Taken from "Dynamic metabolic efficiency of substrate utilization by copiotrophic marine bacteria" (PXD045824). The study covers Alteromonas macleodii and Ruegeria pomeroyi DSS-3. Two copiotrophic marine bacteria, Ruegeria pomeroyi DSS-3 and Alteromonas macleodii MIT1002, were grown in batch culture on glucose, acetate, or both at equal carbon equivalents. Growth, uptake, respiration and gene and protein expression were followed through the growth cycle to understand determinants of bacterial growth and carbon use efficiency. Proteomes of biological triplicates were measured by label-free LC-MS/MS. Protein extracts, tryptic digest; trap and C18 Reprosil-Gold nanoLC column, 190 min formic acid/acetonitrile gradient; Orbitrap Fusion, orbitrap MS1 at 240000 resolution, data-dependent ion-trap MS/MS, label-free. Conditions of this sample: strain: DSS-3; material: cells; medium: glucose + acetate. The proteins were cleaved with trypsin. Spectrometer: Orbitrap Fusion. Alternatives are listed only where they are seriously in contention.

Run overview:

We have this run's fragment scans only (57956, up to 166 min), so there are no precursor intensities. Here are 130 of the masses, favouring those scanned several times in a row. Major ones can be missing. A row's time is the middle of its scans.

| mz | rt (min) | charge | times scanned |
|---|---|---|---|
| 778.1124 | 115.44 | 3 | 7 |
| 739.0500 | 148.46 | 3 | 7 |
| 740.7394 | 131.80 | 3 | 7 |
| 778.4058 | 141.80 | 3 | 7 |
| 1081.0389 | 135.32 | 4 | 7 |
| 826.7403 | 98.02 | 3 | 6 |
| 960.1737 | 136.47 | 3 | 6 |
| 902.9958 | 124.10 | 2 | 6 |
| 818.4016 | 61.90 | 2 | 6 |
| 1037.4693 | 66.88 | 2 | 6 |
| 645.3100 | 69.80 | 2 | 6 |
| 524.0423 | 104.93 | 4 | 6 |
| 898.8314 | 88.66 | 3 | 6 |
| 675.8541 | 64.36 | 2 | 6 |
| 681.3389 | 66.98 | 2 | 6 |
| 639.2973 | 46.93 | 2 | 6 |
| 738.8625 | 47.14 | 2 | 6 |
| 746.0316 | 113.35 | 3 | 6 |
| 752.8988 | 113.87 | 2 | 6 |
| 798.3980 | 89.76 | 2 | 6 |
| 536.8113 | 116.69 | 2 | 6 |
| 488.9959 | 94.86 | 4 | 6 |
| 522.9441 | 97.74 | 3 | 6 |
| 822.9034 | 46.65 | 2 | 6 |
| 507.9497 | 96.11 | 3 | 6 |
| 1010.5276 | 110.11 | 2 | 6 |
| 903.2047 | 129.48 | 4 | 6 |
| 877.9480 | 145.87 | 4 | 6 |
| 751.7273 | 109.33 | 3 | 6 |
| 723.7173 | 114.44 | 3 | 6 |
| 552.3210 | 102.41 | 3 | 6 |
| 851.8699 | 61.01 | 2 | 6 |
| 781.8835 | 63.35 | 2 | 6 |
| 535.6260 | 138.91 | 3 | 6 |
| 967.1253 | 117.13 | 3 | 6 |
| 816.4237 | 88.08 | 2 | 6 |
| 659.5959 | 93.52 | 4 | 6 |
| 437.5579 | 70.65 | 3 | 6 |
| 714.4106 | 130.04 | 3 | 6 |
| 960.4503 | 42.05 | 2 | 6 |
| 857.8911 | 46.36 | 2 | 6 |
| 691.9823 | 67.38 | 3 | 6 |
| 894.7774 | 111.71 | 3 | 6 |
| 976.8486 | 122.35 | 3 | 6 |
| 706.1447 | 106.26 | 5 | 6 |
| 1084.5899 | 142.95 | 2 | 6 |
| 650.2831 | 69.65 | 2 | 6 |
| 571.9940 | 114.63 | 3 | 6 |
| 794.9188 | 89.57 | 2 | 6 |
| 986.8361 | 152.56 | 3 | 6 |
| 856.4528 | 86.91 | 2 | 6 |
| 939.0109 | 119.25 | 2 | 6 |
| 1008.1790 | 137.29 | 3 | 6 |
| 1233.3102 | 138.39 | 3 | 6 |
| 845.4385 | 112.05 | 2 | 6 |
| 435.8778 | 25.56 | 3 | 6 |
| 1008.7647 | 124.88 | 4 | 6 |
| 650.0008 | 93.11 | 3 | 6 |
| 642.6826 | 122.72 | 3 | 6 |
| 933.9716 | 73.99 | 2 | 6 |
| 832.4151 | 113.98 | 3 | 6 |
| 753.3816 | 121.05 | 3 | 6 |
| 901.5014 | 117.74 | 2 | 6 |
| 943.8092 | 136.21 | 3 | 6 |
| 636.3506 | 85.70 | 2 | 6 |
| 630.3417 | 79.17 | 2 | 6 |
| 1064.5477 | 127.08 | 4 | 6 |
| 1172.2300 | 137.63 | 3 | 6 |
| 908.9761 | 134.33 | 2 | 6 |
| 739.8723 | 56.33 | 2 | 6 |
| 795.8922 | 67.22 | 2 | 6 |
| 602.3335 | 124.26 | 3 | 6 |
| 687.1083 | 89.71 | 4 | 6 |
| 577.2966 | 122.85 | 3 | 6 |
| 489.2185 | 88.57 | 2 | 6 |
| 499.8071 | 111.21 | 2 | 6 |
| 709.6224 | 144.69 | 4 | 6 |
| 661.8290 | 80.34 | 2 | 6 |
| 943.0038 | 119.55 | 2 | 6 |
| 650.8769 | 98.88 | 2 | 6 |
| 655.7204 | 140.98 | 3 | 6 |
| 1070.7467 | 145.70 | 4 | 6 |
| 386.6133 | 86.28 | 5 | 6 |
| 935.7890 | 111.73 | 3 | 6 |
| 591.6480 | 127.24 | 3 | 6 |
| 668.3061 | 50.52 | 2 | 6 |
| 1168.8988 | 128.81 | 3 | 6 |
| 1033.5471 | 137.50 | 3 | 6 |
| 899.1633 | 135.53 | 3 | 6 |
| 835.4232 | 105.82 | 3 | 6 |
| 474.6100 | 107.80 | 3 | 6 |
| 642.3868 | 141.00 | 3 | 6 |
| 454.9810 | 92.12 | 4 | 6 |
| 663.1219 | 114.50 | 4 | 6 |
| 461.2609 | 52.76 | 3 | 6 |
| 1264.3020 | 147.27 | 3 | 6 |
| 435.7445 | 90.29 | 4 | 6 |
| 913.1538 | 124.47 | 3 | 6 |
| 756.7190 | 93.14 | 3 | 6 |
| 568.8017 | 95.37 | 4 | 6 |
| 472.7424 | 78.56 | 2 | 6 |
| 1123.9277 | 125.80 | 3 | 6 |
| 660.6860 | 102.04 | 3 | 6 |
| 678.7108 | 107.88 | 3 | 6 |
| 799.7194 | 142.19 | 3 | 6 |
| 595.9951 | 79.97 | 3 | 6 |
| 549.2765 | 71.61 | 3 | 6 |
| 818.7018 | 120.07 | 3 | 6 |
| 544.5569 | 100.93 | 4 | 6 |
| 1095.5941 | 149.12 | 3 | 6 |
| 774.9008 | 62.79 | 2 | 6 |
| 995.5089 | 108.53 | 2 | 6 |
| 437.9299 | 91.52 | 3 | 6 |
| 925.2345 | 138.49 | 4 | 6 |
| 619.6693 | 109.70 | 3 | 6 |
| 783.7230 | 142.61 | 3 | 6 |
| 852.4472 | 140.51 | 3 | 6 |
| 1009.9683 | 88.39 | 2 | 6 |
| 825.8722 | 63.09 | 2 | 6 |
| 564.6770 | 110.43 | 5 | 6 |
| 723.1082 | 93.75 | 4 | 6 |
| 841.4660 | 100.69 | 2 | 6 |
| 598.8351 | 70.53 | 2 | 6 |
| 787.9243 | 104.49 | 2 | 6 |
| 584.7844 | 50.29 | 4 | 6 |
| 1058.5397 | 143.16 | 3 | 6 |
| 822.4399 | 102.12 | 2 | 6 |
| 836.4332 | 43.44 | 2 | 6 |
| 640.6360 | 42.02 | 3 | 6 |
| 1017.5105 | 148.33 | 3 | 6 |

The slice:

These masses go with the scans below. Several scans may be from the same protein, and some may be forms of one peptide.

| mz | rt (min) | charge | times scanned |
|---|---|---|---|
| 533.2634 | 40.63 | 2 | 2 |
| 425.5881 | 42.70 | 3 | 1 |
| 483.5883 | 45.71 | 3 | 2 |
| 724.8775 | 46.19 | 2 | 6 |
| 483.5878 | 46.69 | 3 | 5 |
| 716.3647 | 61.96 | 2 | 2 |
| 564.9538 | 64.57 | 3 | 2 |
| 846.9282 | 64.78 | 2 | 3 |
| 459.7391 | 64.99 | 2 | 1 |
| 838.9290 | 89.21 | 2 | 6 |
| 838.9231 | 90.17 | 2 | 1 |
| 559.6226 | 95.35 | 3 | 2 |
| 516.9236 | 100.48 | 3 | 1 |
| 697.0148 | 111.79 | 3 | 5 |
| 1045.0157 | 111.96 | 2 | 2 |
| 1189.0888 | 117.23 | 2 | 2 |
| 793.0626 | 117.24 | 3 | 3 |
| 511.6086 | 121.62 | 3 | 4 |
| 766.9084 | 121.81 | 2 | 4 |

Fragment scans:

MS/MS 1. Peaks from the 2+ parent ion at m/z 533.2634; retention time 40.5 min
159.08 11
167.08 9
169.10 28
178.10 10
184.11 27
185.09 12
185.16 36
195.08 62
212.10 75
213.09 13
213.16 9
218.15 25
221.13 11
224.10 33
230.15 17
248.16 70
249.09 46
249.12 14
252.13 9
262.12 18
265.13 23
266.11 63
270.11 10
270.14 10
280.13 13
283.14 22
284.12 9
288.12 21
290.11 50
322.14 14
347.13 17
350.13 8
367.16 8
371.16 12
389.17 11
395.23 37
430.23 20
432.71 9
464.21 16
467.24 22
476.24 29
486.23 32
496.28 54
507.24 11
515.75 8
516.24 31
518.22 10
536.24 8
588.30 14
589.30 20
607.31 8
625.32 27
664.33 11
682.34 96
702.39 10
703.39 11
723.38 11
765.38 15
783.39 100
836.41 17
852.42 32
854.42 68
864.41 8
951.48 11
Ion assignments:
mz,ion
248.16,y2 +TK
395.23,y3 +F
496.28,y4 +T
625.32,y5 +E
682.34,y6 +G
783.39,y7 +T
854.42,y8 +A
951.48,y9 +P
476.24,y9^2
212.10,b2 +NP
283.14,b3 +A
230.15,y2-H2O
607.31,y5-H2O
664.33,y6-H2O
765.38,y7-H2O
836.41,y8-H2O
467.24,y9-H2O^2
195.08,b2-NH3
265.13,b3-H2O
266.11,b3-NH3
367.16,b4-NH3
184.11,a2
159.08,int. TG
169.10,int. PA
221.13,int. TF-CO
249.12,int. TF
252.13,int. PAT-H2O
270.11,int. TGE-H2O
270.14,int. PAT
288.12,int. TGE
389.17,int. TGET
Candidates, best first: {"NPATGETFTK": "99%"}
Protein: DNA-binding protein HU (hup, Q5LM20)

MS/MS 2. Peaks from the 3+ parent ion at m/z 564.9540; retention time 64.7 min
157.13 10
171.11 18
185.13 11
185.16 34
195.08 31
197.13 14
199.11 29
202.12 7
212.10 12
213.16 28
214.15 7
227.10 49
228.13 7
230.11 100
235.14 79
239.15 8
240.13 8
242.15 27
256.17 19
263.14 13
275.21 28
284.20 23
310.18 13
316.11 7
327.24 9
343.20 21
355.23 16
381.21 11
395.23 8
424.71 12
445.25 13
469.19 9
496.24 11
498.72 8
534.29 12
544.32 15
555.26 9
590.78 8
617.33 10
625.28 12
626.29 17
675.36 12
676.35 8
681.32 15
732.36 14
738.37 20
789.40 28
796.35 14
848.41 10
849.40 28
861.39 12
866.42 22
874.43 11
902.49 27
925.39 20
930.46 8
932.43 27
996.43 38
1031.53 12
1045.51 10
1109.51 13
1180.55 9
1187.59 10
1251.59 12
Ion assignments:
mz,ion
275.21,y2 +KK
534.29,y5 +GSD
681.32,y6 +M[Oxidation]
796.35,y7 +D
925.39,y8 +E
996.43,y9 +A
498.72,y9^2
1109.51,y10 +L
555.26,y10^2
1180.55,y11 +A
590.78,y11^2
1251.59,y12 +A
626.29,y12^2
230.11,b2 +TQ
343.20,b3 +L
617.33,y6-CH4SO
732.36,y7-CH4SO
861.39,y8-CH4SO
932.43,y9-CH4SO
1045.51,y10-CH4SO
1187.59,y12-CH4SO
212.10,b2-H2O
202.12,a2
242.15,int. VAA
256.17,int. AAL
284.20,int. LVA
316.11,int. AED
355.23,int. LVAA
Candidates, best first: {"TQLVAALAEDM[Oxidation]GSDKK": "99%"}
Protein: DNA-binding protein HU (hup, Q5LM20)

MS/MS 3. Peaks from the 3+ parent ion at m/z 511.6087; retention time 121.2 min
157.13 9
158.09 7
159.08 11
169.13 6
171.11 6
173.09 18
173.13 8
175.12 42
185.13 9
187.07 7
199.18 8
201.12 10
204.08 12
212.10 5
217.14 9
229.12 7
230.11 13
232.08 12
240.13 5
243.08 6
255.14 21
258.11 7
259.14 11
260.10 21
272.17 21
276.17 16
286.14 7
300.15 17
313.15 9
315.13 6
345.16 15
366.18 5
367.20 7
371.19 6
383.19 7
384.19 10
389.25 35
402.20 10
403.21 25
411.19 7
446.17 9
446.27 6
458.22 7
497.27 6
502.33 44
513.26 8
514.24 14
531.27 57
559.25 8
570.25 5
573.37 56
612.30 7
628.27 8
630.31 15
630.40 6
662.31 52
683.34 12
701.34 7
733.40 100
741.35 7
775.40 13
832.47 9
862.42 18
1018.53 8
Ion assignments:
mz,ion
175.12,y1 +R
276.17,y2 +T
389.25,y3 +I
502.33,y4 +L
573.37,y5 +A
733.40,y6 +C[Carbamidomethyl]
367.20,y6^2
832.47,y7 +V
1018.53,y9 +DA
173.09,b2 +TA
402.20,b5 +SAA
630.31,b7 +LD
701.34,b8 +A
158.09,y1-NH3
259.14,y2-NH3
313.15,b4-H2O
384.19,b5-H2O
497.27,b6-H2O
612.30,b7-H2O
683.34,b8-H2O
157.13,int. AL-CO
159.08,int. AS
171.11,int. AV
185.13,int. AL
187.07,int. DA
201.12,int. LD-CO
204.08,int. C[Carbamidomethyl]A-CO
212.10,int. ASA-H2O
229.12,int. LD
230.11,int. ASA
232.08,int. C[Carbamidomethyl]A
286.14,int. DAV
300.15,int. ALD
345.16,int. C[Carbamidomethyl]AL
Candidates, best first: {"TASAALDAVC[Carbamidomethyl]ALITR": "99%"}
Protein: DNA-binding protein HU (hup, Q5LM20)
Probably co-isolated: MQEGILSLMQMPR (3+), giving b2 260.10, y2 272.17, y3 403.21, b4 446.17, y4 531.27, b5 559.25, y5 662.31, y6 775.40, y7 862.42

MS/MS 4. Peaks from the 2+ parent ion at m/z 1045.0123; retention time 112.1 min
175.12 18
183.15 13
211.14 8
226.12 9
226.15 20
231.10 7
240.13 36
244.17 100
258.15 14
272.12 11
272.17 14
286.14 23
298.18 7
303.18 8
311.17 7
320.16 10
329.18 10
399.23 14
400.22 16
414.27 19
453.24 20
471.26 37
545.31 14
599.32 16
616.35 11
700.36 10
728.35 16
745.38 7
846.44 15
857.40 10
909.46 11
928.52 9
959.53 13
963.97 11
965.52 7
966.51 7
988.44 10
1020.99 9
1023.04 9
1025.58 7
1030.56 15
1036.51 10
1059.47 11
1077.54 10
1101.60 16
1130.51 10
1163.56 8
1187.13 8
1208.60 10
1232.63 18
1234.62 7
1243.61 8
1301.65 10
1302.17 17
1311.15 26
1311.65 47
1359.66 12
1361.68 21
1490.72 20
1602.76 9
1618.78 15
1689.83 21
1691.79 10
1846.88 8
Ion assignments:
mz,ion
244.17,y2 +PK
414.27,y4 +GL
545.31,y5 +M
616.35,y6 +A
745.38,y7 +E
846.44,y8 +T
959.53,y9 +L
1030.56,y10 +A
1101.60,y11 +A
1232.63,y12 +M
1361.68,y13 +E
1490.72,y14 +E
1618.78,y15 +Q
1689.83,y16 +A
909.46,y17^2 +K
272.12,b3 +AAE
400.22,b4 +K
471.26,b5 +A
599.32,b6 +Q
728.35,b7 +E
857.40,b8 +E
988.44,b9 +M
1059.47,b10 +A
1130.51,b11 +A
1243.61,b12 +L
226.15,y2-H2O
453.24,b5-H2O
700.36,a7
1036.51,prec-NH3^2
183.15,int. LP-CO
211.14,int. LP
231.10,int. TE
240.13,int. EK-H2O
258.15,int. EK
311.17,int. AEK-H2O
329.18,int. AEK
Candidates, best first: {"AAEKAQEEMAALTEAMGLPK": "90%"}
Protein: Nucleoid-associated protein SPO3570 (SPO3570, Q5LMJ3)

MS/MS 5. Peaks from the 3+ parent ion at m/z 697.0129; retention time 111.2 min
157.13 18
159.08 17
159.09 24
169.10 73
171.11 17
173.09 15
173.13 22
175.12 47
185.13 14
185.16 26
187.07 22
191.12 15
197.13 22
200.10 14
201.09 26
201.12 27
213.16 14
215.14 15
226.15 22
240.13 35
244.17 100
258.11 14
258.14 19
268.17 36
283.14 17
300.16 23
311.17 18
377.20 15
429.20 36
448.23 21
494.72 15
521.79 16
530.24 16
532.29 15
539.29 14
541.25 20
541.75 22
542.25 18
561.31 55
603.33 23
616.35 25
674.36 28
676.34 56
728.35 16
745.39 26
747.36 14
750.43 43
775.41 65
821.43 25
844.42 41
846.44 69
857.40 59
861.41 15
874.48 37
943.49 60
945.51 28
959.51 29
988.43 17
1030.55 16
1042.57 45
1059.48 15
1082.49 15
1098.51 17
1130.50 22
The same neutral mass as scan 4, in a different charge state. Shared peaks include that scan's b10, b11, y2, y6, y7, y8, y9 and y10.
Ion assignments:
mz,ion
244.17,y2 +PK
616.35,y6
745.39,y7 +E
846.44,y8 +T
959.51,y9 +L
1030.55,y10 +A
300.16,b6^2
728.35,b7 +E
857.40,b8 +E
429.20,b8^2
988.43,b9 +M
494.72,b9^2
1059.48,b10 +A
530.24,b10^2
1130.50,b11 +A
226.15,y2-H2O
268.17,int. GLP
Candidates, best first: {"AAEKAQEEMAALTEAMGLPK": "99%"}
Protein: Nucleoid-associated protein SPO3570 (SPO3570, Q5LMJ3)

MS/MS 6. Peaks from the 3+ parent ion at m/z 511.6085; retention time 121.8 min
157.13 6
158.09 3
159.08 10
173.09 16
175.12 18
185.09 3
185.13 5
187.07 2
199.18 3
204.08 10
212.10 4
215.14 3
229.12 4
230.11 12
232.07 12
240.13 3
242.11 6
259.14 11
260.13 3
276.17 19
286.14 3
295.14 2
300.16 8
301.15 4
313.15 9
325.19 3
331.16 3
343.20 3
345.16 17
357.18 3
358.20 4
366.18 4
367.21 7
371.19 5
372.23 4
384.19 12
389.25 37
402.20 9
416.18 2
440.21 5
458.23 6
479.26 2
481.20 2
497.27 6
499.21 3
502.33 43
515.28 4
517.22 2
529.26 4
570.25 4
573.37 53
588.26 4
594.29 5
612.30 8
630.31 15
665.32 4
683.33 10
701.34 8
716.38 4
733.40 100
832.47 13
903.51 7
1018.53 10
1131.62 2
Same precursor as scan 3. Shared peaks include scan 3's y2, y3, y4, y5, y6, y6^2, y7 and y9.
Ion assignments:
mz,ion
175.12,y1 +R
276.17,y2 +T
389.25,y3 +I
502.33,y4 +L
573.37,y5 +A
733.40,y6 +C[Carbamidomethyl]
367.21,y6^2
832.47,y7 +V
903.51,y8 +A
1018.53,y9 +D
1131.62,y10 +L
716.38,y14^2
173.09,b2 +TA
260.13,b3 +S
331.16,b4 +A
402.20,b5 +A
515.28,b6 +L
630.31,b7 +D
701.34,b8 +A
158.09,y1-NH3
259.14,y2-NH3
372.23,y3-NH3
358.20,y6-H2O^2
242.11,b3-H2O
313.15,b4-H2O
384.19,b5-H2O
497.27,b6-H2O
612.30,b7-H2O
683.33,b8-H2O
157.13,int. AL-CO
159.08,int. AS
185.13,int. AL
187.07,int. DA
204.08,int. C[Carbamidomethyl]A-CO
212.10,int. ASA-H2O
215.14,int. IT
229.12,int. LD
230.11,int. ASA
232.07,int. C[Carbamidomethyl]A
286.14,int. DAV
300.16,int. ALD
301.15,int. ASAA
343.20,int. SAAL
345.16,int. C[Carbamidomethyl]AL
371.19,int. AALD
Candidates, best first: {"TASAALDAVC[Carbamidomethyl]ALITR": "99%"}
Protein: DNA-binding protein HU (hup, Q5LM20)

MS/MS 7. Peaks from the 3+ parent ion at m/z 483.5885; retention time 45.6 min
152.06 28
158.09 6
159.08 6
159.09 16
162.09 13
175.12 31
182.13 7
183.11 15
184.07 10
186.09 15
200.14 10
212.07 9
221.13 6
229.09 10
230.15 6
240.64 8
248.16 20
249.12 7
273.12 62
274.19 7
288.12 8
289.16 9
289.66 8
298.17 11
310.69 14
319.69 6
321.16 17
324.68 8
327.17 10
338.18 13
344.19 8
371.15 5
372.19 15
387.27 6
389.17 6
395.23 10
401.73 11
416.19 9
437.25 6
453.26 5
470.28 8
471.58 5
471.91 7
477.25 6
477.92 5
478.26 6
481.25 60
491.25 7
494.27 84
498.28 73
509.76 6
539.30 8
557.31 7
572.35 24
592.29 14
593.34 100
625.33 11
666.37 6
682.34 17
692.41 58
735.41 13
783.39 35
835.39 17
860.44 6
Against scan 1, the neutral mass is about 383.23 Da heavier. Shared peaks include that scan's y2, y3, y6 and y7. Shifted by that mass: that scan's b3 to 666.37 (b6 here).
Ion assignments:
mz,ion
248.16,y2 +TK
395.23,y3 +F
682.34,y6 +GET
783.39,y7 +T
498.28,b4
298.17,b5^2 +P
666.37,b6 +A
477.25,b9^2 +TGE
230.15,y2-H2O
481.25,b4-NH3
240.64,b4-H2O^2
289.16,b5-H2O^2
289.66,b5-NH3^2
324.68,b6-H2O^2
592.29,b11-H2O^2
200.14,a2
470.28,a4
288.12,int. TGE
327.17,int. PATG
389.17,int. TGET
Candidates, best first: {"QVRNPATGETFTK": "99%"}
Protein: DNA-binding protein HU (hup, Q5LM20)

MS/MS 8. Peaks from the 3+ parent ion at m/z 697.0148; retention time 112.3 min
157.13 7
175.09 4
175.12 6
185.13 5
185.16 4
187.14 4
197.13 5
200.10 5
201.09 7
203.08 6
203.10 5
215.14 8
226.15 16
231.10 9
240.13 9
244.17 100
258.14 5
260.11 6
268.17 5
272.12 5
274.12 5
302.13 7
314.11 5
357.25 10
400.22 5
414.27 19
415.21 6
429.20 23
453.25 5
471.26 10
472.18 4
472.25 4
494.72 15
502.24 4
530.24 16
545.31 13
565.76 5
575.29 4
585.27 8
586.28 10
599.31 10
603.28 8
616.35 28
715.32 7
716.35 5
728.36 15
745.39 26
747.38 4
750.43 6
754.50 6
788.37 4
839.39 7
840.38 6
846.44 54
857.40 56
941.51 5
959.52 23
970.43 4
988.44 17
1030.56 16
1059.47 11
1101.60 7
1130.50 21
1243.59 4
The same precursor as scan 5. Recurring here: scan 5's b10^2, b11, y2, y6, y7, y8, y9 and y10.
Ion assignments:
mz,ion
244.17,y2 +PK
357.25,y3 +L
414.27,y4 +G
545.31,y5 +M
616.35,y6 +A
745.39,y7 +E
846.44,y8 +T
959.52,y9 +L
1030.56,y10 +A
1101.60,y11 +A
272.12,b3 +AAE
400.22,b4 +K
471.26,b5 +A
599.31,b6 +Q
728.36,b7 +E
857.40,b8 +E
429.20,b8^2
988.44,b9 +M
494.72,b9^2
1059.47,b10 +A
530.24,b10^2
1130.50,b11 +A
565.76,b11^2
1243.59,b12 +L
226.15,y2-H2O
415.21,y8-NH3^2
941.51,y9-H2O
453.25,b5-H2O
839.39,b8-H2O
840.38,b8-NH3
970.43,b9-H2O
157.13,int. AL-CO
175.09,int. MA-CO
185.13,int. AL
187.14,int. LT-CO
197.13,int. LT-H2O
200.10,int. AQ
201.09,int. AE
203.08,int. MA
203.10,int. TE-CO
215.14,int. LT
231.10,int. TE
240.13,int. EK-H2O
258.14,int. EK
260.11,int. AMG
268.17,int. GLP
274.12,int. MAA
302.13,int. TEA
Candidates, best first: {"AAEKAQEEMAALTEAMGLPK": "99%"}
Protein: Nucleoid-associated protein SPO3570 (SPO3570, Q5LMJ3)

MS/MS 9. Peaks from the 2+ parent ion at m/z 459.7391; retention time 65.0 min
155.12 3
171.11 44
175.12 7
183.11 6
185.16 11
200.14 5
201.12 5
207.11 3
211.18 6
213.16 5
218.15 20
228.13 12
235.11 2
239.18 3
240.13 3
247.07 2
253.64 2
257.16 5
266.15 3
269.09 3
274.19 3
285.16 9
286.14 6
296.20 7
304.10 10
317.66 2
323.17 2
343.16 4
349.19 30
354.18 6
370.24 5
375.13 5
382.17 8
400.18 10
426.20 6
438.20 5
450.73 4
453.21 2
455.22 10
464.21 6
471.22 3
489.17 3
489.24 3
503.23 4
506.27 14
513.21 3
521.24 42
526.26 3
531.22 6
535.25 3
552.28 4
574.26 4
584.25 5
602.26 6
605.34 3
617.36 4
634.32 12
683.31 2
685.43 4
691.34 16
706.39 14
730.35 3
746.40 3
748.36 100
Ion assignments:
mz,ion
218.15,y2 +AK
349.19,y3 +M
464.21,y4 +D
521.24,y5 +G
634.32,y6 +L
317.66,y6^2
691.34,y7 +G
748.36,y8 +G
171.11,b2 +GL
228.13,b3 +G
285.16,b4 +G
201.12,y2-NH3
503.23,y5-H2O
730.35,y8-H2O
552.28,b7-H2O
683.31,b8-H2O
200.14,a3
257.16,a4
450.73,prec-H2O^2
247.07,int. DM
286.14,int. LGD
304.10,int. GDM
343.16,int. GLGD
375.13,int. GDMA
Candidates, best first: {"GLGGLGDMAK": "99%"}
Protein: Nucleoid-associated protein SPO3570 (SPO3570, Q5LMJ3)

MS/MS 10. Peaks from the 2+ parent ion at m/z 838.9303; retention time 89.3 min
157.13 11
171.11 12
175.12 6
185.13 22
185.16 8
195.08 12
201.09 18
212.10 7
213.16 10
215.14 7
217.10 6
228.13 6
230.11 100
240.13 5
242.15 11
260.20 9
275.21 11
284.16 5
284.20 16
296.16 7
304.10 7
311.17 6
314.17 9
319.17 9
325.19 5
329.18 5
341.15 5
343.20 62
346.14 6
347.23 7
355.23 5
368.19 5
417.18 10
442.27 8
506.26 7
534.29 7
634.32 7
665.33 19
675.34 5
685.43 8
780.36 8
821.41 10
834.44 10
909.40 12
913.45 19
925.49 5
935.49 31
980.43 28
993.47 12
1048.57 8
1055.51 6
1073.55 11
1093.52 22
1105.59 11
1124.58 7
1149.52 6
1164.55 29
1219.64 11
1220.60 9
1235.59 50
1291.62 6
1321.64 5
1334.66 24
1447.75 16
Relative to scan 2, the neutral mass is about 15.99 Da lighter. Recurring here: scan 2's b2, b3, y2 and y5. Moved by the same mass: that scan's y6 to 665.33, y7 to 780.36, y8 to 909.40, y9 to 980.43, y10 to 1093.52.
Ion assignments:
mz,ion
275.21,y2 +KK
534.29,y5 +GSD
665.33,y6 +M
780.36,y7 +D
909.40,y8 +E
980.43,y9 +A
1093.52,y10 +L
1164.55,y11 +A
1235.59,y12 +A
1334.66,y13 +V
1447.75,y14 +L
230.11,b2 +TQ
343.20,b3 +L
442.27,b4 +V
212.10,b2-H2O
325.19,b3-H2O
157.13,int. AL-CO
185.13,int. AL
185.16,int. LV-CO
201.09,int. AE
213.16,int. LV
242.15,int. QL
284.20,int. LVA
296.16,int. LAE-H2O
304.10,int. DMG
314.17,int. LAE
355.23,int. LVAA
Candidates, best first: {"TQLVAALAEDMGSDKK": "99%"}
Protein: DNA-binding protein HU (hup, Q5LM20)
Probably co-isolated: VAGTENGITSLQMDIK (2+), giving b2 171.11, b3 228.13, y2 260.20, b4 329.18, y4 506.26, y5 634.32, y7 834.44, y8 935.49, y9 1048.57, y10 1105.59, y11 1219.64

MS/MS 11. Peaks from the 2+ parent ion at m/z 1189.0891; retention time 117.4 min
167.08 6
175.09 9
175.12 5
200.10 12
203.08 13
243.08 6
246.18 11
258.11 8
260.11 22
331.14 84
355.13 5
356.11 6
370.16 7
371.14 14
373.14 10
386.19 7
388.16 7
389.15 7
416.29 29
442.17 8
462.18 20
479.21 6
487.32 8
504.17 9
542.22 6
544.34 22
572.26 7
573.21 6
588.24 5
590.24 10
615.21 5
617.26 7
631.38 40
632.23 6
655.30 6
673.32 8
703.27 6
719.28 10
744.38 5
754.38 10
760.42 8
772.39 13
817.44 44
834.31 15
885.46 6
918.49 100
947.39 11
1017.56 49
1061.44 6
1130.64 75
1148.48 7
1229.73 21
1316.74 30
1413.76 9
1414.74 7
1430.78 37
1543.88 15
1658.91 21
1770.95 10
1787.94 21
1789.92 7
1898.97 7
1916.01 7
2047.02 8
Ion assignments:
mz,ion
246.18,y2 +VK
416.29,y4 +GL
487.32,y5 +A
544.34,y6 +G
631.38,y7 +S
760.42,y8 +E
817.44,y9 +G
918.49,y10 +T
1017.56,y11 +V
1130.64,y12 +L
1316.74,y14 +SV
1430.78,y15 +N
1543.88,y16 +L
1787.94,y18 +ED
1916.01,y19 +Q
2047.02,y20 +M
203.08,b2 +MA
331.14,b3 +Q
462.18,b4 +M
590.24,b5 +Q
719.28,b6 +E
834.31,b7 +D
947.39,b8 +L
1061.44,b9 +N
1148.48,b10 +S
1413.76,y15-NH3
885.46,y18-H2O^2
1898.97,y19-NH3
573.21,b5-NH3
175.09,a2
200.10,int. AQ
258.11,int. QE
260.11,int. QM
355.13,int. QED-H2O
371.14,int. MQE-H2O
373.14,int. QED
388.16,int. QMQ
389.15,int. MQE
Candidates, best first: {"MAQMQEDLNSVLVTGESGAGLVK": "99%"}
Protein: Nucleoid-associated protein SPO3570 (SPO3570, Q5LMJ3)

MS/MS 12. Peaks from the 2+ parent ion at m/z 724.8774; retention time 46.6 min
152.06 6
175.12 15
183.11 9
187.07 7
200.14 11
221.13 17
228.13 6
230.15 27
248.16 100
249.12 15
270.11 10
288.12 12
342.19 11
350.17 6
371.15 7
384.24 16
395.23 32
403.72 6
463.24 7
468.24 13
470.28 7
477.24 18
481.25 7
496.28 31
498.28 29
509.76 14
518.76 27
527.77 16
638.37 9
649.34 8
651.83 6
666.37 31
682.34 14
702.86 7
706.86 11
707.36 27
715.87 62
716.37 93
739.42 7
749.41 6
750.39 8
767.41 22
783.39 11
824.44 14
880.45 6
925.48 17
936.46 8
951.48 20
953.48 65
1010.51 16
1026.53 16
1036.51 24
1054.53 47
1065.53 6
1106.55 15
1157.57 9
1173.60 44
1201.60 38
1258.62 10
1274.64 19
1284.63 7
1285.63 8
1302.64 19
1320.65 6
Same neutral mass as scan 7, in a different charge state. Recurring here: that scan's b4, b6, b9^2, y2, y3, y6 and y7.
Ion assignments:
mz,ion
248.16,y2 +TK
395.23,y3 +F
496.28,y4 +T
682.34,y6 +GE
783.39,y7 +T
951.48,y9 +PA
1065.53,y10 +N
228.13,b2 +QV
384.24,b3 +R
498.28,b4 +N
666.37,b6 +PA
767.41,b7 +T
824.44,b8 +G
953.48,b9 +E
477.24,b9^2
1054.53,b10 +T
527.77,b10^2
1201.60,b11 +F
1302.64,b12 +T
230.15,y2-H2O
481.25,b4-NH3
649.34,b6-NH3
749.41,b7-H2O
750.39,b7-NH3
403.72,b8-H2O^2
936.46,b9-NH3
468.24,b9-H2O^2
1036.51,b10-H2O
518.76,b10-H2O^2
1284.63,b12-H2O
200.14,a2
470.28,a4
638.37,a6
739.42,a7
925.48,a9
1026.53,a10
1173.60,a11
1274.64,a12
715.87,prec-H2O^2
716.37,prec-NH3^2
187.07,int. GE
221.13,int. TF-CO
249.12,int. TF
270.11,int. TGE-H2O
288.12,int. TGE
350.17,int. TFT
1285.63,b12-H2O iso1
Candidates, best first: {"QVRNPATGETFTK": "99%"}
Protein: DNA-binding protein HU (hup, Q5LM20)

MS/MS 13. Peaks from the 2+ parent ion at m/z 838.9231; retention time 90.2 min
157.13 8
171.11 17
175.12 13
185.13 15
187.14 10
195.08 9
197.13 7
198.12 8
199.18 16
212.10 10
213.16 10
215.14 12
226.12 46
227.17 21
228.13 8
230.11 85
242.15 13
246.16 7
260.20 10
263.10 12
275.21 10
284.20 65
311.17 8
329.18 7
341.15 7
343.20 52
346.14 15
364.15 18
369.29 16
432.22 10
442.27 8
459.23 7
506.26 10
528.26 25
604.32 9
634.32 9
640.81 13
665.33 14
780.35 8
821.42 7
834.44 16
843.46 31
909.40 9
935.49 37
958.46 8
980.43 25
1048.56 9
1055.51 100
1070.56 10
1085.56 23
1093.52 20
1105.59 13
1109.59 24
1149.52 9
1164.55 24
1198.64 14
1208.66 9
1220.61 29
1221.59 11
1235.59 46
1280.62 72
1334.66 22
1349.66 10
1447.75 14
Same precursor as scan 10. Recurring here: scan 10's y7, y8, y9, y10, y11, y12, y13 and y14.
Ion assignments:
mz,ion
275.21,y2 +KK
665.33,y6
780.35,y7 +D
909.40,y8 +E
980.43,y9 +A
1093.52,y10 +L
1164.55,y11 +A
1235.59,y12 +A
1334.66,y13 +V
1447.75,y14 +L
230.11,b2 +TQ
343.20,b3 +L
442.27,b4 +V
212.10,b2-H2O
242.15,int. VAA
284.20,int. LVA
Candidates, best first: {"TQLVAALAEDMGSDKK": "90%"}
Protein: DNA-binding protein HU (hup, Q5LM20)

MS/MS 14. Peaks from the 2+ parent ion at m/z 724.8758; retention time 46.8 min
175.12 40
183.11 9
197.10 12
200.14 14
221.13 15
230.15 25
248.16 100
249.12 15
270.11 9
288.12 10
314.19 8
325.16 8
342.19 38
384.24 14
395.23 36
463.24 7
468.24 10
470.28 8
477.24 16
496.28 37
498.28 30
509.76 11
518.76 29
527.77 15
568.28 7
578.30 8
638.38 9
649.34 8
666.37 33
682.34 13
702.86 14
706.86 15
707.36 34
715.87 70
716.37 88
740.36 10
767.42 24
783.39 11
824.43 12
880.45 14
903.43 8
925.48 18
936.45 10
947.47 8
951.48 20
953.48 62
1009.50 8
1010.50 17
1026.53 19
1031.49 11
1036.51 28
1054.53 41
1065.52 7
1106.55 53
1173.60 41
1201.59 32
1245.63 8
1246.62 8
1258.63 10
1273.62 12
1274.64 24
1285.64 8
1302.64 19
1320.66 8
The same precursor as scan 12 and at about the same time. Shared peaks include that scan's b12, y2, y3, y4, y6, y7, y9 and y10.
Ion assignments:
mz,ion
248.16,y2 +TK
395.23,y3 +F
496.28,y4 +T
682.34,y6 +GE
783.39,y7 +T
951.48,y9 +PA
1065.52,y10 +N
384.24,b3 +QVR
498.28,b4 +N
666.37,b6 +PA
767.42,b7 +T
824.43,b8 +G
953.48,b9 +E
477.24,b9^2
1054.53,b10 +T
527.77,b10^2
1201.59,b11 +F
1302.64,b12 +T
230.15,y2-H2O
578.30,b5-NH3
649.34,b6-NH3
936.45,b9-NH3
468.24,b9-H2O^2
1036.51,b10-H2O
518.76,b10-H2O^2
200.14,a2
470.28,a4
638.38,a6
925.48,a9
1026.53,a10
1173.60,a11
715.87,prec-H2O^2
716.37,prec-NH3^2
221.13,int. TF-CO
249.12,int. TF
270.11,int. TGE-H2O
288.12,int. TGE
Candidates, best first: {"QVRNPATGETFTK": "99%"}
Protein: DNA-binding protein HU (hup, Q5LM20)
Probably co-isolated: GAGRPEATYQLER (2+), giving y1 175.12, b4 342.19, b6 568.28, b8 740.36, y7 880.45, b9 903.43, y8 1009.50, b10 1031.49, y9 1106.55

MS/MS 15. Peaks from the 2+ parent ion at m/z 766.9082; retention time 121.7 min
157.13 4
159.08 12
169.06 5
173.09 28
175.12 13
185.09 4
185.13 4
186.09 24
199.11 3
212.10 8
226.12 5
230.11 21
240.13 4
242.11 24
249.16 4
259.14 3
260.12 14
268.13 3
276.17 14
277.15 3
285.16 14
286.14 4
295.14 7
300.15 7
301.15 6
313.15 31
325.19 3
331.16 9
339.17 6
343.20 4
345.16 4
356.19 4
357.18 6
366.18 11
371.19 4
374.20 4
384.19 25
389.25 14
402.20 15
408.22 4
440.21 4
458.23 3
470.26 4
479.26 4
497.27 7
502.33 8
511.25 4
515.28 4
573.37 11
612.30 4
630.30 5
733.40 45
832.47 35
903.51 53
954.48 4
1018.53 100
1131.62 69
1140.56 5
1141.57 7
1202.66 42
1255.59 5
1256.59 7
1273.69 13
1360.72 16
Same neutral mass as scan 6, in a different charge state and at about the same time. Shared peaks include scan 6's y3, y4, y5, y6, y7, y8, y9 and y10.
Ion assignments:
mz,ion
175.12,y1 +R
276.17,y2 +T
389.25,y3 +I
502.33,y4 +L
573.37,y5 +A
733.40,y6 +C[Carbamidomethyl]
832.47,y7 +V
903.51,y8 +A
1018.53,y9 +D
1131.62,y10 +L
1202.66,y11 +A
1273.69,y12 +A
1360.72,y13 +S
173.09,b2 +TA
260.12,b3 +S
331.16,b4 +A
402.20,b5 +A
515.28,b6 +L
259.14,y2-NH3
408.22,y7-NH3^2
242.11,b3-H2O
313.15,b4-H2O
384.19,b5-H2O
497.27,b6-H2O
612.30,b7-H2O
374.20,a5
157.13,int. AL-CO
159.08,int. AS
185.13,int. AL
212.10,int. ASA-H2O
230.11,int. ASA
300.15,int. ALD
301.15,int. ASAA
343.20,int. SAAL
345.16,int. C[Carbamidomethyl]AL
371.19,int. AALD
Candidates, best first: {"TASAALDAVC[Carbamidomethyl]ALITR": "99%"}
Protein: DNA-binding protein HU (hup, Q5LM20)

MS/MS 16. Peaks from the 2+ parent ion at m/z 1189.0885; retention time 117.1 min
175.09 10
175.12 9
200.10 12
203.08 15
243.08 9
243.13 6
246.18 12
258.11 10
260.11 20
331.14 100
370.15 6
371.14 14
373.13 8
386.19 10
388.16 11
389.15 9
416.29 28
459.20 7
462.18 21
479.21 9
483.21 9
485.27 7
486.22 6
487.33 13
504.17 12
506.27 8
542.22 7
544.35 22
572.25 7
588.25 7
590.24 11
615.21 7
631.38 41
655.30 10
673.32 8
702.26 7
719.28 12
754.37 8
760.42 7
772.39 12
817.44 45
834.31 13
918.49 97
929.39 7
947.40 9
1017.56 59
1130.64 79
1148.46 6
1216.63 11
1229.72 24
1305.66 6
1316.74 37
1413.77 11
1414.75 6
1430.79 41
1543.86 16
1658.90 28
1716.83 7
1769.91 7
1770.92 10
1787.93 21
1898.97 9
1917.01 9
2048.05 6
The same precursor as scan 11 and at about the same time. Shared peaks include that scan's y9, y10, y11, y12, y14, y15, y16 and y18.
Ion assignments:
mz,ion
246.18,y2 +VK
416.29,y4 +GL
487.33,y5 +A
544.35,y6 +G
631.38,y7 +S
760.42,y8 +E
817.44,y9 +G
918.49,y10 +T
1017.56,y11 +V
1130.64,y12 +L
1229.72,y13 +V
1316.74,y14 +S
1430.79,y15 +N
1543.86,y16 +L
1658.90,y17 +D
1787.93,y18 +E
203.08,b2 +MA
331.14,b3 +Q
462.18,b4 +M
590.24,b5 +Q
719.28,b6 +E
834.31,b7 +D
947.40,b8 +L
1148.46,b10 +NS
1413.77,y15-NH3
1769.91,y18-H2O
1770.92,y18-NH3
1898.97,y19-NH3
702.26,b6-NH3
929.39,b8-H2O
175.09,a2
200.10,int. AQ
258.11,int. QE
260.11,int. QM
371.14,int. MQE-H2O
373.13,int. QED
388.16,int. QMQ
389.15,int. MQE
459.20,int. AQMQ
486.22,int. QEDL
504.17,int. MQED
Candidates, best first: {"MAQMQEDLNSVLVTGESGAGLVK": "99%"}
Protein: Nucleoid-associated protein SPO3570 (SPO3570, Q5LMJ3)

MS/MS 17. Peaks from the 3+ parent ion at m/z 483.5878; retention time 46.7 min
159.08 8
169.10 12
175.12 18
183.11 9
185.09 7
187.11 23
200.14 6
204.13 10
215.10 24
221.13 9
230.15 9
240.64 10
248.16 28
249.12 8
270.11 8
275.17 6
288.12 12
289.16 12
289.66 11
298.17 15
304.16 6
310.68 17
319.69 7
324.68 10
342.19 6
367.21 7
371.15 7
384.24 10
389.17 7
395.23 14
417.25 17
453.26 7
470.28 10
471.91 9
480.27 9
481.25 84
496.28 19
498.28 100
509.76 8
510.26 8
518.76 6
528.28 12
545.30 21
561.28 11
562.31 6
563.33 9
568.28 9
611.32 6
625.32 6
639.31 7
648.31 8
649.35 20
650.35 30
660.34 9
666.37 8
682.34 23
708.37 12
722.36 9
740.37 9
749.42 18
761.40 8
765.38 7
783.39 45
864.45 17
Same neutral mass as scan 12, at another charge and at about the same time. Shared peaks include that scan's b3, b4, b6, y2, y3, y4, y6 and y7.
Ion assignments:
mz,ion
248.16,y2 +TK
395.23,y3 +F
496.28,y4 +T
625.32,y5 +E
682.34,y6 +G
783.39,y7 +T
611.32,y11^2
384.24,b3 +QVR
498.28,b4 +N
298.17,b5^2 +P
666.37,b6 +A
230.15,y2-H2O
304.16,y5-H2O^2
765.38,y7-H2O
367.21,b3-NH3
480.27,b4-H2O
481.25,b4-NH3
240.64,b4-H2O^2
289.16,b5-H2O^2
289.66,b5-NH3^2
649.35,b6-NH3
324.68,b6-H2O^2
518.76,b10-H2O^2
200.14,a2
470.28,a4
159.08,int. TG
169.10,int. PA
221.13,int. TF-CO
249.12,int. TF
270.11,int. TGE-H2O
288.12,int. TGE
389.17,int. TGET
Candidates, best first: {"QVRNPATGETFTK": "99%"}
Protein: DNA-binding protein HU (hup, Q5LM20)

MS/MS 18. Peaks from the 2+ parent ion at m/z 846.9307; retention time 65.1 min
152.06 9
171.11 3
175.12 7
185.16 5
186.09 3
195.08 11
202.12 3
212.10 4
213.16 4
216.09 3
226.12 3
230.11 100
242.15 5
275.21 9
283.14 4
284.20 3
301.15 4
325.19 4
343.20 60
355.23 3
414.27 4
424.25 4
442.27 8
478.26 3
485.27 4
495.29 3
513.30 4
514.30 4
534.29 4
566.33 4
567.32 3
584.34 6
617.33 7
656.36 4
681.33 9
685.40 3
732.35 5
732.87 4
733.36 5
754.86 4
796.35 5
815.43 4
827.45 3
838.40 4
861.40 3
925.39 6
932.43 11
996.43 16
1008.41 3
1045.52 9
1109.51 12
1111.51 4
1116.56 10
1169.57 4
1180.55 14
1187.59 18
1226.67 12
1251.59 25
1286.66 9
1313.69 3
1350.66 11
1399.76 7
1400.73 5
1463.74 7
Same neutral mass as scan 2, in a different charge state and at about the same time. Recurring here: that scan's y5, y6, y7, y8, y9, y10, y11 and y12.
Ion assignments:
mz,ion
275.21,y2 +KK
534.29,y5 +GSD
681.33,y6 +M[Oxidation]
796.35,y7 +D
925.39,y8 +E
996.43,y9 +A
1109.51,y10 +L
1180.55,y11 +A
1251.59,y12 +A
1350.66,y13 +V
1463.74,y14 +L
230.11,b2 +TQ
343.20,b3 +L
442.27,b4 +V
513.30,b5 +A
584.34,b6 +A
617.33,y6-CH4SO
732.35,y7-CH4SO
861.40,y8-CH4SO
932.43,y9-CH4SO
1045.52,y10-CH4SO
1116.56,y11-CH4SO
1187.59,y12-CH4SO
1286.66,y13-CH4SO
212.10,b2-H2O
325.19,b3-H2O
424.25,b4-H2O
495.29,b5-H2O
566.33,b6-H2O
202.12,a2
414.27,a4
171.11,int. VA
185.16,int. LV-CO
213.16,int. LV
242.15,int. QL
284.20,int. LVA
355.23,int. LVAA
Candidates, best first: {"TQLVAALAEDM[Oxidation]GSDKK": "99%"}
Protein: DNA-binding protein HU (hup, Q5LM20)

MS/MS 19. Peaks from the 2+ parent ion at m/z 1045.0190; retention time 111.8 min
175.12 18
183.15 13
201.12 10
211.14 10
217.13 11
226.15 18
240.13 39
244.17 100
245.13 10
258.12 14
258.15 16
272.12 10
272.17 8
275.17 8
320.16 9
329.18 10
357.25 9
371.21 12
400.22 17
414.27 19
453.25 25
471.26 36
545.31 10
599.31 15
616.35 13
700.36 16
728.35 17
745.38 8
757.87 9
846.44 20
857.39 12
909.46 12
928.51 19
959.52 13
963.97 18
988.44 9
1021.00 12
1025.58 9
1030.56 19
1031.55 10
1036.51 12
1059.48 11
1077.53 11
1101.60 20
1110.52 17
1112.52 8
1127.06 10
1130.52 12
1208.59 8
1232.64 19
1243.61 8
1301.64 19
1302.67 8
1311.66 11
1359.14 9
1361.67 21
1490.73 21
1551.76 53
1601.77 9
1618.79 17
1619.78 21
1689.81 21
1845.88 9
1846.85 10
Same neutral mass as scan 8, in a different charge state. Recurring here: that scan's y4, y5, y6, y7, y8, y9, y10 and y11.
Ion assignments:
mz,ion
244.17,y2 +PK
357.25,y3 +L
414.27,y4 +G
545.31,y5 +M
616.35,y6 +A
745.38,y7 +E
846.44,y8 +T
959.52,y9 +L
1030.56,y10 +A
1101.60,y11 +A
1232.64,y12 +M
1361.67,y13 +E
1490.73,y14 +E
1618.79,y15 +Q
1689.81,y16 +A
909.46,y17^2 +K
272.12,b3 +AAE
400.22,b4 +K
471.26,b5 +A
599.31,b6 +Q
728.35,b7 +E
857.39,b8 +E
988.44,b9 +M
1059.48,b10 +A
1130.52,b11 +A
1243.61,b12 +L
1845.88,b18
226.15,y2-H2O
1601.77,y15-NH3
453.25,b5-H2O
1112.52,b11-H2O
700.36,a7
1036.51,prec-NH3^2
183.15,int. LP-CO
211.14,int. LP
240.13,int. EK-H2O
258.15,int. EK
329.18,int. AEK
Candidates, best first: {"AAEKAQEEMAALTEAMGLPK": "99%"}
Protein: Nucleoid-associated protein SPO3570 (SPO3570, Q5LMJ3)

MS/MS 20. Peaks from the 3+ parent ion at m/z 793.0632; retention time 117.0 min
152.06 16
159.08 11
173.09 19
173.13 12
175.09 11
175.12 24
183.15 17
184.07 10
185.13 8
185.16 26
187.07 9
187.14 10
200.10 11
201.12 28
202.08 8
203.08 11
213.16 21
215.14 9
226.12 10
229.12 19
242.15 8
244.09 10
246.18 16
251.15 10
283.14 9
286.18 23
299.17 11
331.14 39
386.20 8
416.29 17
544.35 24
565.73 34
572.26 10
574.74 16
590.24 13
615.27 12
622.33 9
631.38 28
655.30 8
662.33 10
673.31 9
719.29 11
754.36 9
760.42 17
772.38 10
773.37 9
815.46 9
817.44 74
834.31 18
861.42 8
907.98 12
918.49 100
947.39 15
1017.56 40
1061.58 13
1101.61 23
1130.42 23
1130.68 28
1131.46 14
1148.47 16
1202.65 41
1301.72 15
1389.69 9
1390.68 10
Same neutral mass as scan 11, in a different charge state and at about the same time. The peaks in common include that scan's y2, y4, y6, y7, y8, y9, y10 and y11.
Ion assignments:
mz,ion
246.18,y2 +VK
416.29,y4 +GL
544.35,y6 +GA
631.38,y7 +S
760.42,y8 +E
817.44,y9 +G
918.49,y10 +T
1017.56,y11 +V
203.08,b2 +MA
331.14,b3 +Q
590.24,b5 +MQ
719.29,b6 +E
834.31,b7 +D
947.39,b8 +L
1148.47,b10 +NS
175.09,a2
159.08,int. TG
173.13,int. VT-CO
184.07,int. NS-H2O
185.16,int. VL-CO
187.07,int. GE
200.10,int. AQ
201.12,int. VT
202.08,int. NS
213.16,int. VL
229.12,int. DL
242.15,int. AGL
299.17,int. GAGL
Candidates, best first: {"MAQMQEDLNSVLVTGESGAGLVK": "99%"}
Protein: Nucleoid-associated protein SPO3570 (SPO3570, Q5LMJ3)

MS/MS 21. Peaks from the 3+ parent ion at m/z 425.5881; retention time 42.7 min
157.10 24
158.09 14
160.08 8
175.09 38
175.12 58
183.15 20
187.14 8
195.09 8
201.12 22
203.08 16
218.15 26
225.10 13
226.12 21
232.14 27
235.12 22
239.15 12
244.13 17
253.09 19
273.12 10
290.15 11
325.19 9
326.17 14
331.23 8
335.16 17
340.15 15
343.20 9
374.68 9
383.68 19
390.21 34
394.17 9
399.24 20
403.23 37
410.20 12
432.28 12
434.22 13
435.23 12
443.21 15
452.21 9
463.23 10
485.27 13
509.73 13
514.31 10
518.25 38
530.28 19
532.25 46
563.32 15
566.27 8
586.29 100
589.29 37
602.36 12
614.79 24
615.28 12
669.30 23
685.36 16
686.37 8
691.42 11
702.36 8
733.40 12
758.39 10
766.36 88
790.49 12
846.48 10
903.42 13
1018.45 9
Ion assignments:
mz,ion
218.15,y2 +AK
331.23,y3 +I
432.28,y4 +T
563.32,y5 +M
691.42,y6 +K
790.49,y7 +V
602.36,y11^2
485.27,b5
201.12,y2-NH3
Candidates, best first: {"AADKVVKMTIAK": "90%"}
Protein: DNA-binding protein HU (hup, Q5LM20)
Probably co-isolated: GVAMNPIDHPHGGGEGR (4+), giving b2 157.10, y1 175.12, y2 232.14, y6 532.25, y7 669.30, y8 766.36, y9 903.42, y10 1018.45

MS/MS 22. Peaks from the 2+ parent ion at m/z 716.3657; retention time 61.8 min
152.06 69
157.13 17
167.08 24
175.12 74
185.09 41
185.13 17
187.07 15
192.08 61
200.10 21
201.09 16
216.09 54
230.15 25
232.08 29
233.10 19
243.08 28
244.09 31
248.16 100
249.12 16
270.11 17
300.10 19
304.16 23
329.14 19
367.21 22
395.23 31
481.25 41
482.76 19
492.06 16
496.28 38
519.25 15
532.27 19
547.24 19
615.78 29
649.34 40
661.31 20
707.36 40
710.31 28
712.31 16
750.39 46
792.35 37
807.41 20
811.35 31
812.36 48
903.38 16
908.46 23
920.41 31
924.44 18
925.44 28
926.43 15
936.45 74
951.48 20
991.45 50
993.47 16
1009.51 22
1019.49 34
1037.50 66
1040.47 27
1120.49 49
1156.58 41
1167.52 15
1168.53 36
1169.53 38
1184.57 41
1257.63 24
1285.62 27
Compared with scan 14, the neutral mass is about 17.02 Da lighter. Recurring here: scan 14's y2, y3, y4 and y9. Moved by the same mass: that scan's b4 to 481.25, b6 to 649.34, b7 to 750.39, b8 to 807.41, b9 to 936.45.
Ion assignments:
mz,ion
248.16,y2 +TK
395.23,y3 +F
496.28,y4 +T
951.48,y9
367.21,b3 +[Gln->pyro-Glu]-QVR
481.25,b4 +N
649.34,b6 +PA
750.39,b7 +T
807.41,b8 +G
936.45,b9 +E
1037.50,b10 +T
519.25,b10^2
1184.57,b11 +F
1285.62,b12 +T
230.15,y2-H2O
1019.49,b10-H2O
908.46,a9
1009.51,a10
1156.58,a11
1257.63,a12
707.36,prec-H2O^2
Candidates, best first: {"[Gln->pyro-Glu]-QVRNPATGETFTK": "99%"}
Protein: DNA-binding protein HU (hup, Q5LM20)

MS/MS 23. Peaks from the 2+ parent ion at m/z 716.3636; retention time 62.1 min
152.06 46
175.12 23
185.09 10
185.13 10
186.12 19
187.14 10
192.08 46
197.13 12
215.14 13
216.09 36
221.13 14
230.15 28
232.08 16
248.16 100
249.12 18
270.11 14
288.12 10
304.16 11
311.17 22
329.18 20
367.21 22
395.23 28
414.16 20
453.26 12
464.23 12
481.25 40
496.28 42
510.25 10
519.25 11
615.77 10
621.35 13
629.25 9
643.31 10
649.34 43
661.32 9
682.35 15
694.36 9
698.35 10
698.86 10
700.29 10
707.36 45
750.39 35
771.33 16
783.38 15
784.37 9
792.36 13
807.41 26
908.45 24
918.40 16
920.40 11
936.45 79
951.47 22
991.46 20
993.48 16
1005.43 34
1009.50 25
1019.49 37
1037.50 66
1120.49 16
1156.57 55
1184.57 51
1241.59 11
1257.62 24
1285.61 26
Same precursor as scan 22 and at about the same time. The peaks in common include that scan's b10, b10^2, b11, b12, y2, y3, y4 and y9.
Ion assignments:
mz,ion
248.16,y2 +TK
395.23,y3 +F
496.28,y4 +T
682.35,y6 +GE
783.38,y7 +T
951.47,y9 +PA
367.21,b3 +[Gln->pyro-Glu]-QVR
481.25,b4 +N
649.34,b6 +PA
750.39,b7 +T
807.41,b8 +G
936.45,b9 +E
1037.50,b10 +T
519.25,b10^2
1184.57,b11 +F
1285.61,b12 +T
643.31,b12^2
230.15,y2-H2O
464.23,b4-NH3
1019.49,b10-H2O
510.25,b10-H2O^2
453.26,a4
621.35,a6
908.45,a9
1009.50,a10
1156.57,a11
1257.62,a12
707.36,prec-H2O^2
221.13,int. TF-CO
249.12,int. TF
Candidates, best first: {"[Gln->pyro-Glu]-QVRNPATGETFTK": "99%"}
Protein: DNA-binding protein HU (hup, Q5LM20)

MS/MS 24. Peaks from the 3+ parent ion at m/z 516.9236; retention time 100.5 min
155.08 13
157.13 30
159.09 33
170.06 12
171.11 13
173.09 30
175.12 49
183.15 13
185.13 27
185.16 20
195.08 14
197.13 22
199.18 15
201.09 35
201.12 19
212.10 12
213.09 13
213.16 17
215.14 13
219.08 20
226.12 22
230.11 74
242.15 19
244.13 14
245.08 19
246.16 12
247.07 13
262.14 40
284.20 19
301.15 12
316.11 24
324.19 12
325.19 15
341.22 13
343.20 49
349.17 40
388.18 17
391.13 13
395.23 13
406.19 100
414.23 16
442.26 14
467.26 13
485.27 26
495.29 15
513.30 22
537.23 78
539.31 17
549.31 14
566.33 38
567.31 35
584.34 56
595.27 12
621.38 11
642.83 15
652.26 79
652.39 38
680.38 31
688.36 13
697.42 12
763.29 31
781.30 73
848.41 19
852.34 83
Compared with scan 13, the neutral mass is about 128.08 Da lighter. Shared peaks include scan 13's b2, b3 and b4. Shifted by that mass: that scan's y6 to 537.23 (y5 here), y7 to 652.26 (y6 here), y8 to 781.30 (y7 here), y9 to 852.34 (y8 here).
Ion assignments:
mz,ion
262.14,y2 +DK
349.17,y3 +S
406.19,y4 +G
537.23,y5 +M
652.26,y6 +D
781.30,y7 +E
852.34,y8 +A
230.11,b2 +TQ
343.20,b3 +L
442.26,b4 +V
513.30,b5 +A
584.34,b6 +A
697.42,b7 +L
244.13,y2-H2O
388.18,y4-H2O
763.29,y7-H2O
595.27,y12-NH3^2
212.10,b2-H2O
213.09,b2-NH3
325.19,b3-H2O
495.29,b5-H2O
566.33,b6-H2O
157.13,int. AL-CO
171.11,int. VA
173.09,int. AE-CO
185.13,int. AL
185.16,int. LV-CO
201.09,int. AE
213.16,int. LV
219.08,int. DM-CO
242.15,int. QL
245.08,int. ED
247.07,int. DM
284.20,int. LVA
316.11,int. AED
341.22,int. QLV
391.13,int. DMGS
Candidates, best first: {"TQLVAALAEDMGSDK": "99%"}
Protein: DNA-binding protein HU (hup, Q5LM20)

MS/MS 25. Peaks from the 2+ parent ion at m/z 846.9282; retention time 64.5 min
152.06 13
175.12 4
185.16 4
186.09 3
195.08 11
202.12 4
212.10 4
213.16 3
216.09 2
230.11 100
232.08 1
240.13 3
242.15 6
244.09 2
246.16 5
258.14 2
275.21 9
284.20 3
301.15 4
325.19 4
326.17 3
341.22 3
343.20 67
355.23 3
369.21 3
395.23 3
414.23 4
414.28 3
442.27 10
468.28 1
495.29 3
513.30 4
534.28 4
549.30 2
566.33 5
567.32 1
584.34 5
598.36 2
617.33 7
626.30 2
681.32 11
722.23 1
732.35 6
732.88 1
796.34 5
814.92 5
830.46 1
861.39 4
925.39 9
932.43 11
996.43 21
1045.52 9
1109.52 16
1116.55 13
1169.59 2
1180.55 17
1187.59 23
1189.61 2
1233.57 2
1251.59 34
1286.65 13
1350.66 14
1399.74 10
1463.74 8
Same neutral mass as scan 2, in a different charge state and at about the same time. Recurring here: scan 2's y6, y7, y8, y9, y10, y11, y12 and y12^2.
Ion assignments:
mz,ion
275.21,y2 +KK
534.28,y5 +GSD
681.32,y6 +M[Oxidation]
796.34,y7 +D
925.39,y8 +E
996.43,y9 +A
1109.52,y10 +L
1180.55,y11 +A
1251.59,y12 +A
626.30,y12^2
1350.66,y13 +V
1463.74,y14 +L
230.11,b2 +TQ
343.20,b3 +L
442.27,b4 +V
513.30,b5 +A
584.34,b6 +A
732.35,y7-CH4SO
861.39,y8-CH4SO
932.43,y9-CH4SO
1045.52,y10-CH4SO
1116.55,y11-CH4SO
1187.59,y12-CH4SO
1233.57,y12-H2O
1286.65,y13-CH4SO
1399.74,y14-CH4SO
212.10,b2-H2O
325.19,b3-H2O
326.17,b3-NH3
495.29,b5-H2O
566.33,b6-H2O
567.32,b6-NH3
202.12,a2
814.92,prec-CH4SO^2
185.16,int. LV-CO
213.16,int. LV
242.15,int. QL
284.20,int. LVA
341.22,int. QLV
355.23,int. LVAA
Candidates, best first: {"TQLVAALAEDM[Oxidation]GSDKK": "99%"}
Protein: DNA-binding protein HU (hup, Q5LM20)

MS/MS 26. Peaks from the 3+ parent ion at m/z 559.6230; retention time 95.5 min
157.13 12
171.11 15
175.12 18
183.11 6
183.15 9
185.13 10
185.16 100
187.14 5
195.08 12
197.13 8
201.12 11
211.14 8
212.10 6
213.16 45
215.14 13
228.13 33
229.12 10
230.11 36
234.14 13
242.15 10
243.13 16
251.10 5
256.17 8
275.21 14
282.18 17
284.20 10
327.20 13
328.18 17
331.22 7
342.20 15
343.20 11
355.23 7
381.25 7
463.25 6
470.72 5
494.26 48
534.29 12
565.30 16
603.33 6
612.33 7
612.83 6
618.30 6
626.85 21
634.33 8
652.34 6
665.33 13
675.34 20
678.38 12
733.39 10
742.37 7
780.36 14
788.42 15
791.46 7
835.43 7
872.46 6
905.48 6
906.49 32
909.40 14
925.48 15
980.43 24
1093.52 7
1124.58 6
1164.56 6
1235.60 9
Same neutral mass as scan 10, in a different charge state, but 6 min later. Recurring here: scan 10's y5, y6, y7, y8, y9, y10, y11 and y12.
Ion assignments:
mz,ion
275.21,y2 +KK
534.29,y5 +GSD
665.33,y6 +M
780.36,y7 +D
909.40,y8 +E
980.43,y9 +A
1093.52,y10 +L
1164.56,y11 +A
1235.60,y12 +A
618.30,y12^2
230.11,b2 +TQ
343.20,b3 +L
212.10,b2-H2O
Candidates, best first: {"TQLVAALAEDMGSDKK": "99%"}
Protein: DNA-binding protein HU (hup, Q5LM20)
Probably co-isolated: VIDLLAPYSK (2+), giving b2 213.16, y2 234.14, b3 328.18, y4 494.26, y5 565.30, y6 678.38, y7 791.46, y8 906.49

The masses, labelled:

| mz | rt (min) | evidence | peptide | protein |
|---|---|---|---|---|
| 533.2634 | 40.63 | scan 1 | NPATGETFTK | hup |
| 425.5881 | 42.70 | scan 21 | AADKVVKMTIAK | hup |
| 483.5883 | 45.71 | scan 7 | QVRNPATGETFTK | hup |
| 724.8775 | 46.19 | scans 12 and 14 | QVRNPATGETFTK | hup |
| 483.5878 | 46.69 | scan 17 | QVRNPATGETFTK | hup |
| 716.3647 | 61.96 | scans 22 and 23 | [Gln->pyro-Glu]-QVRNPATGETFTK | hup |
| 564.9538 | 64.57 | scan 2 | TQLVAALAEDM[Oxidation]GSDKK | hup |
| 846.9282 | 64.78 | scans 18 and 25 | TQLVAALAEDM[Oxidation]GSDKK | hup |
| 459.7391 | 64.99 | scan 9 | GLGGLGDMAK | Nucleoid-associated protein SPO3570 (Q5LMJ3) |
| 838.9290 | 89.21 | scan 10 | TQLVAALAEDMGSDKK | hup |
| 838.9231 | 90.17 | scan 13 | TQLVAALAEDMGSDKK | hup |
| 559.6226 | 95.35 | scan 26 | TQLVAALAEDMGSDKK | hup |
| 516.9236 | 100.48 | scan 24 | TQLVAALAEDMGSDK | hup |
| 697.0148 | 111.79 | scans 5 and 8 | AAEKAQEEMAALTEAMGLPK | Nucleoid-associated protein SPO3570 (Q5LMJ3) |
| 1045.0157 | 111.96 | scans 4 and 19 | AAEKAQEEMAALTEAMGLPK | Nucleoid-associated protein SPO3570 (Q5LMJ3) |
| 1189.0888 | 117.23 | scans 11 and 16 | MAQMQEDLNSVLVTGESGAGLVK | Nucleoid-associated protein SPO3570 (Q5LMJ3) |
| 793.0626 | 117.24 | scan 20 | MAQMQEDLNSVLVTGESGAGLVK | Nucleoid-associated protein SPO3570 (Q5LMJ3) |
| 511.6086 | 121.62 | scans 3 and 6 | TASAALDAVC[Carbamidomethyl]ALITR | hup |
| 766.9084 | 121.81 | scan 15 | TASAALDAVC[Carbamidomethyl]ALITR | hup |

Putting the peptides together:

- Scans 1, 2, 3, 6, 7, 10, 12, 13, 14, 15, 17, 18, 21, 22, 23, 24, 25 and 26: 6 peptides of DNA-binding protein HU (hup, Q5LM20). These scans cover residues 4-34 and 59-83 of its 91 residues.
- Scans 4, 5, 8, 9, 11, 16, 19 and 20: 3 peptides of Nucleoid-associated protein SPO3570 (SPO3570, Q5LMJ3). These scans cover residues 4-13, 25-47 and 89-108 of its 114 residues.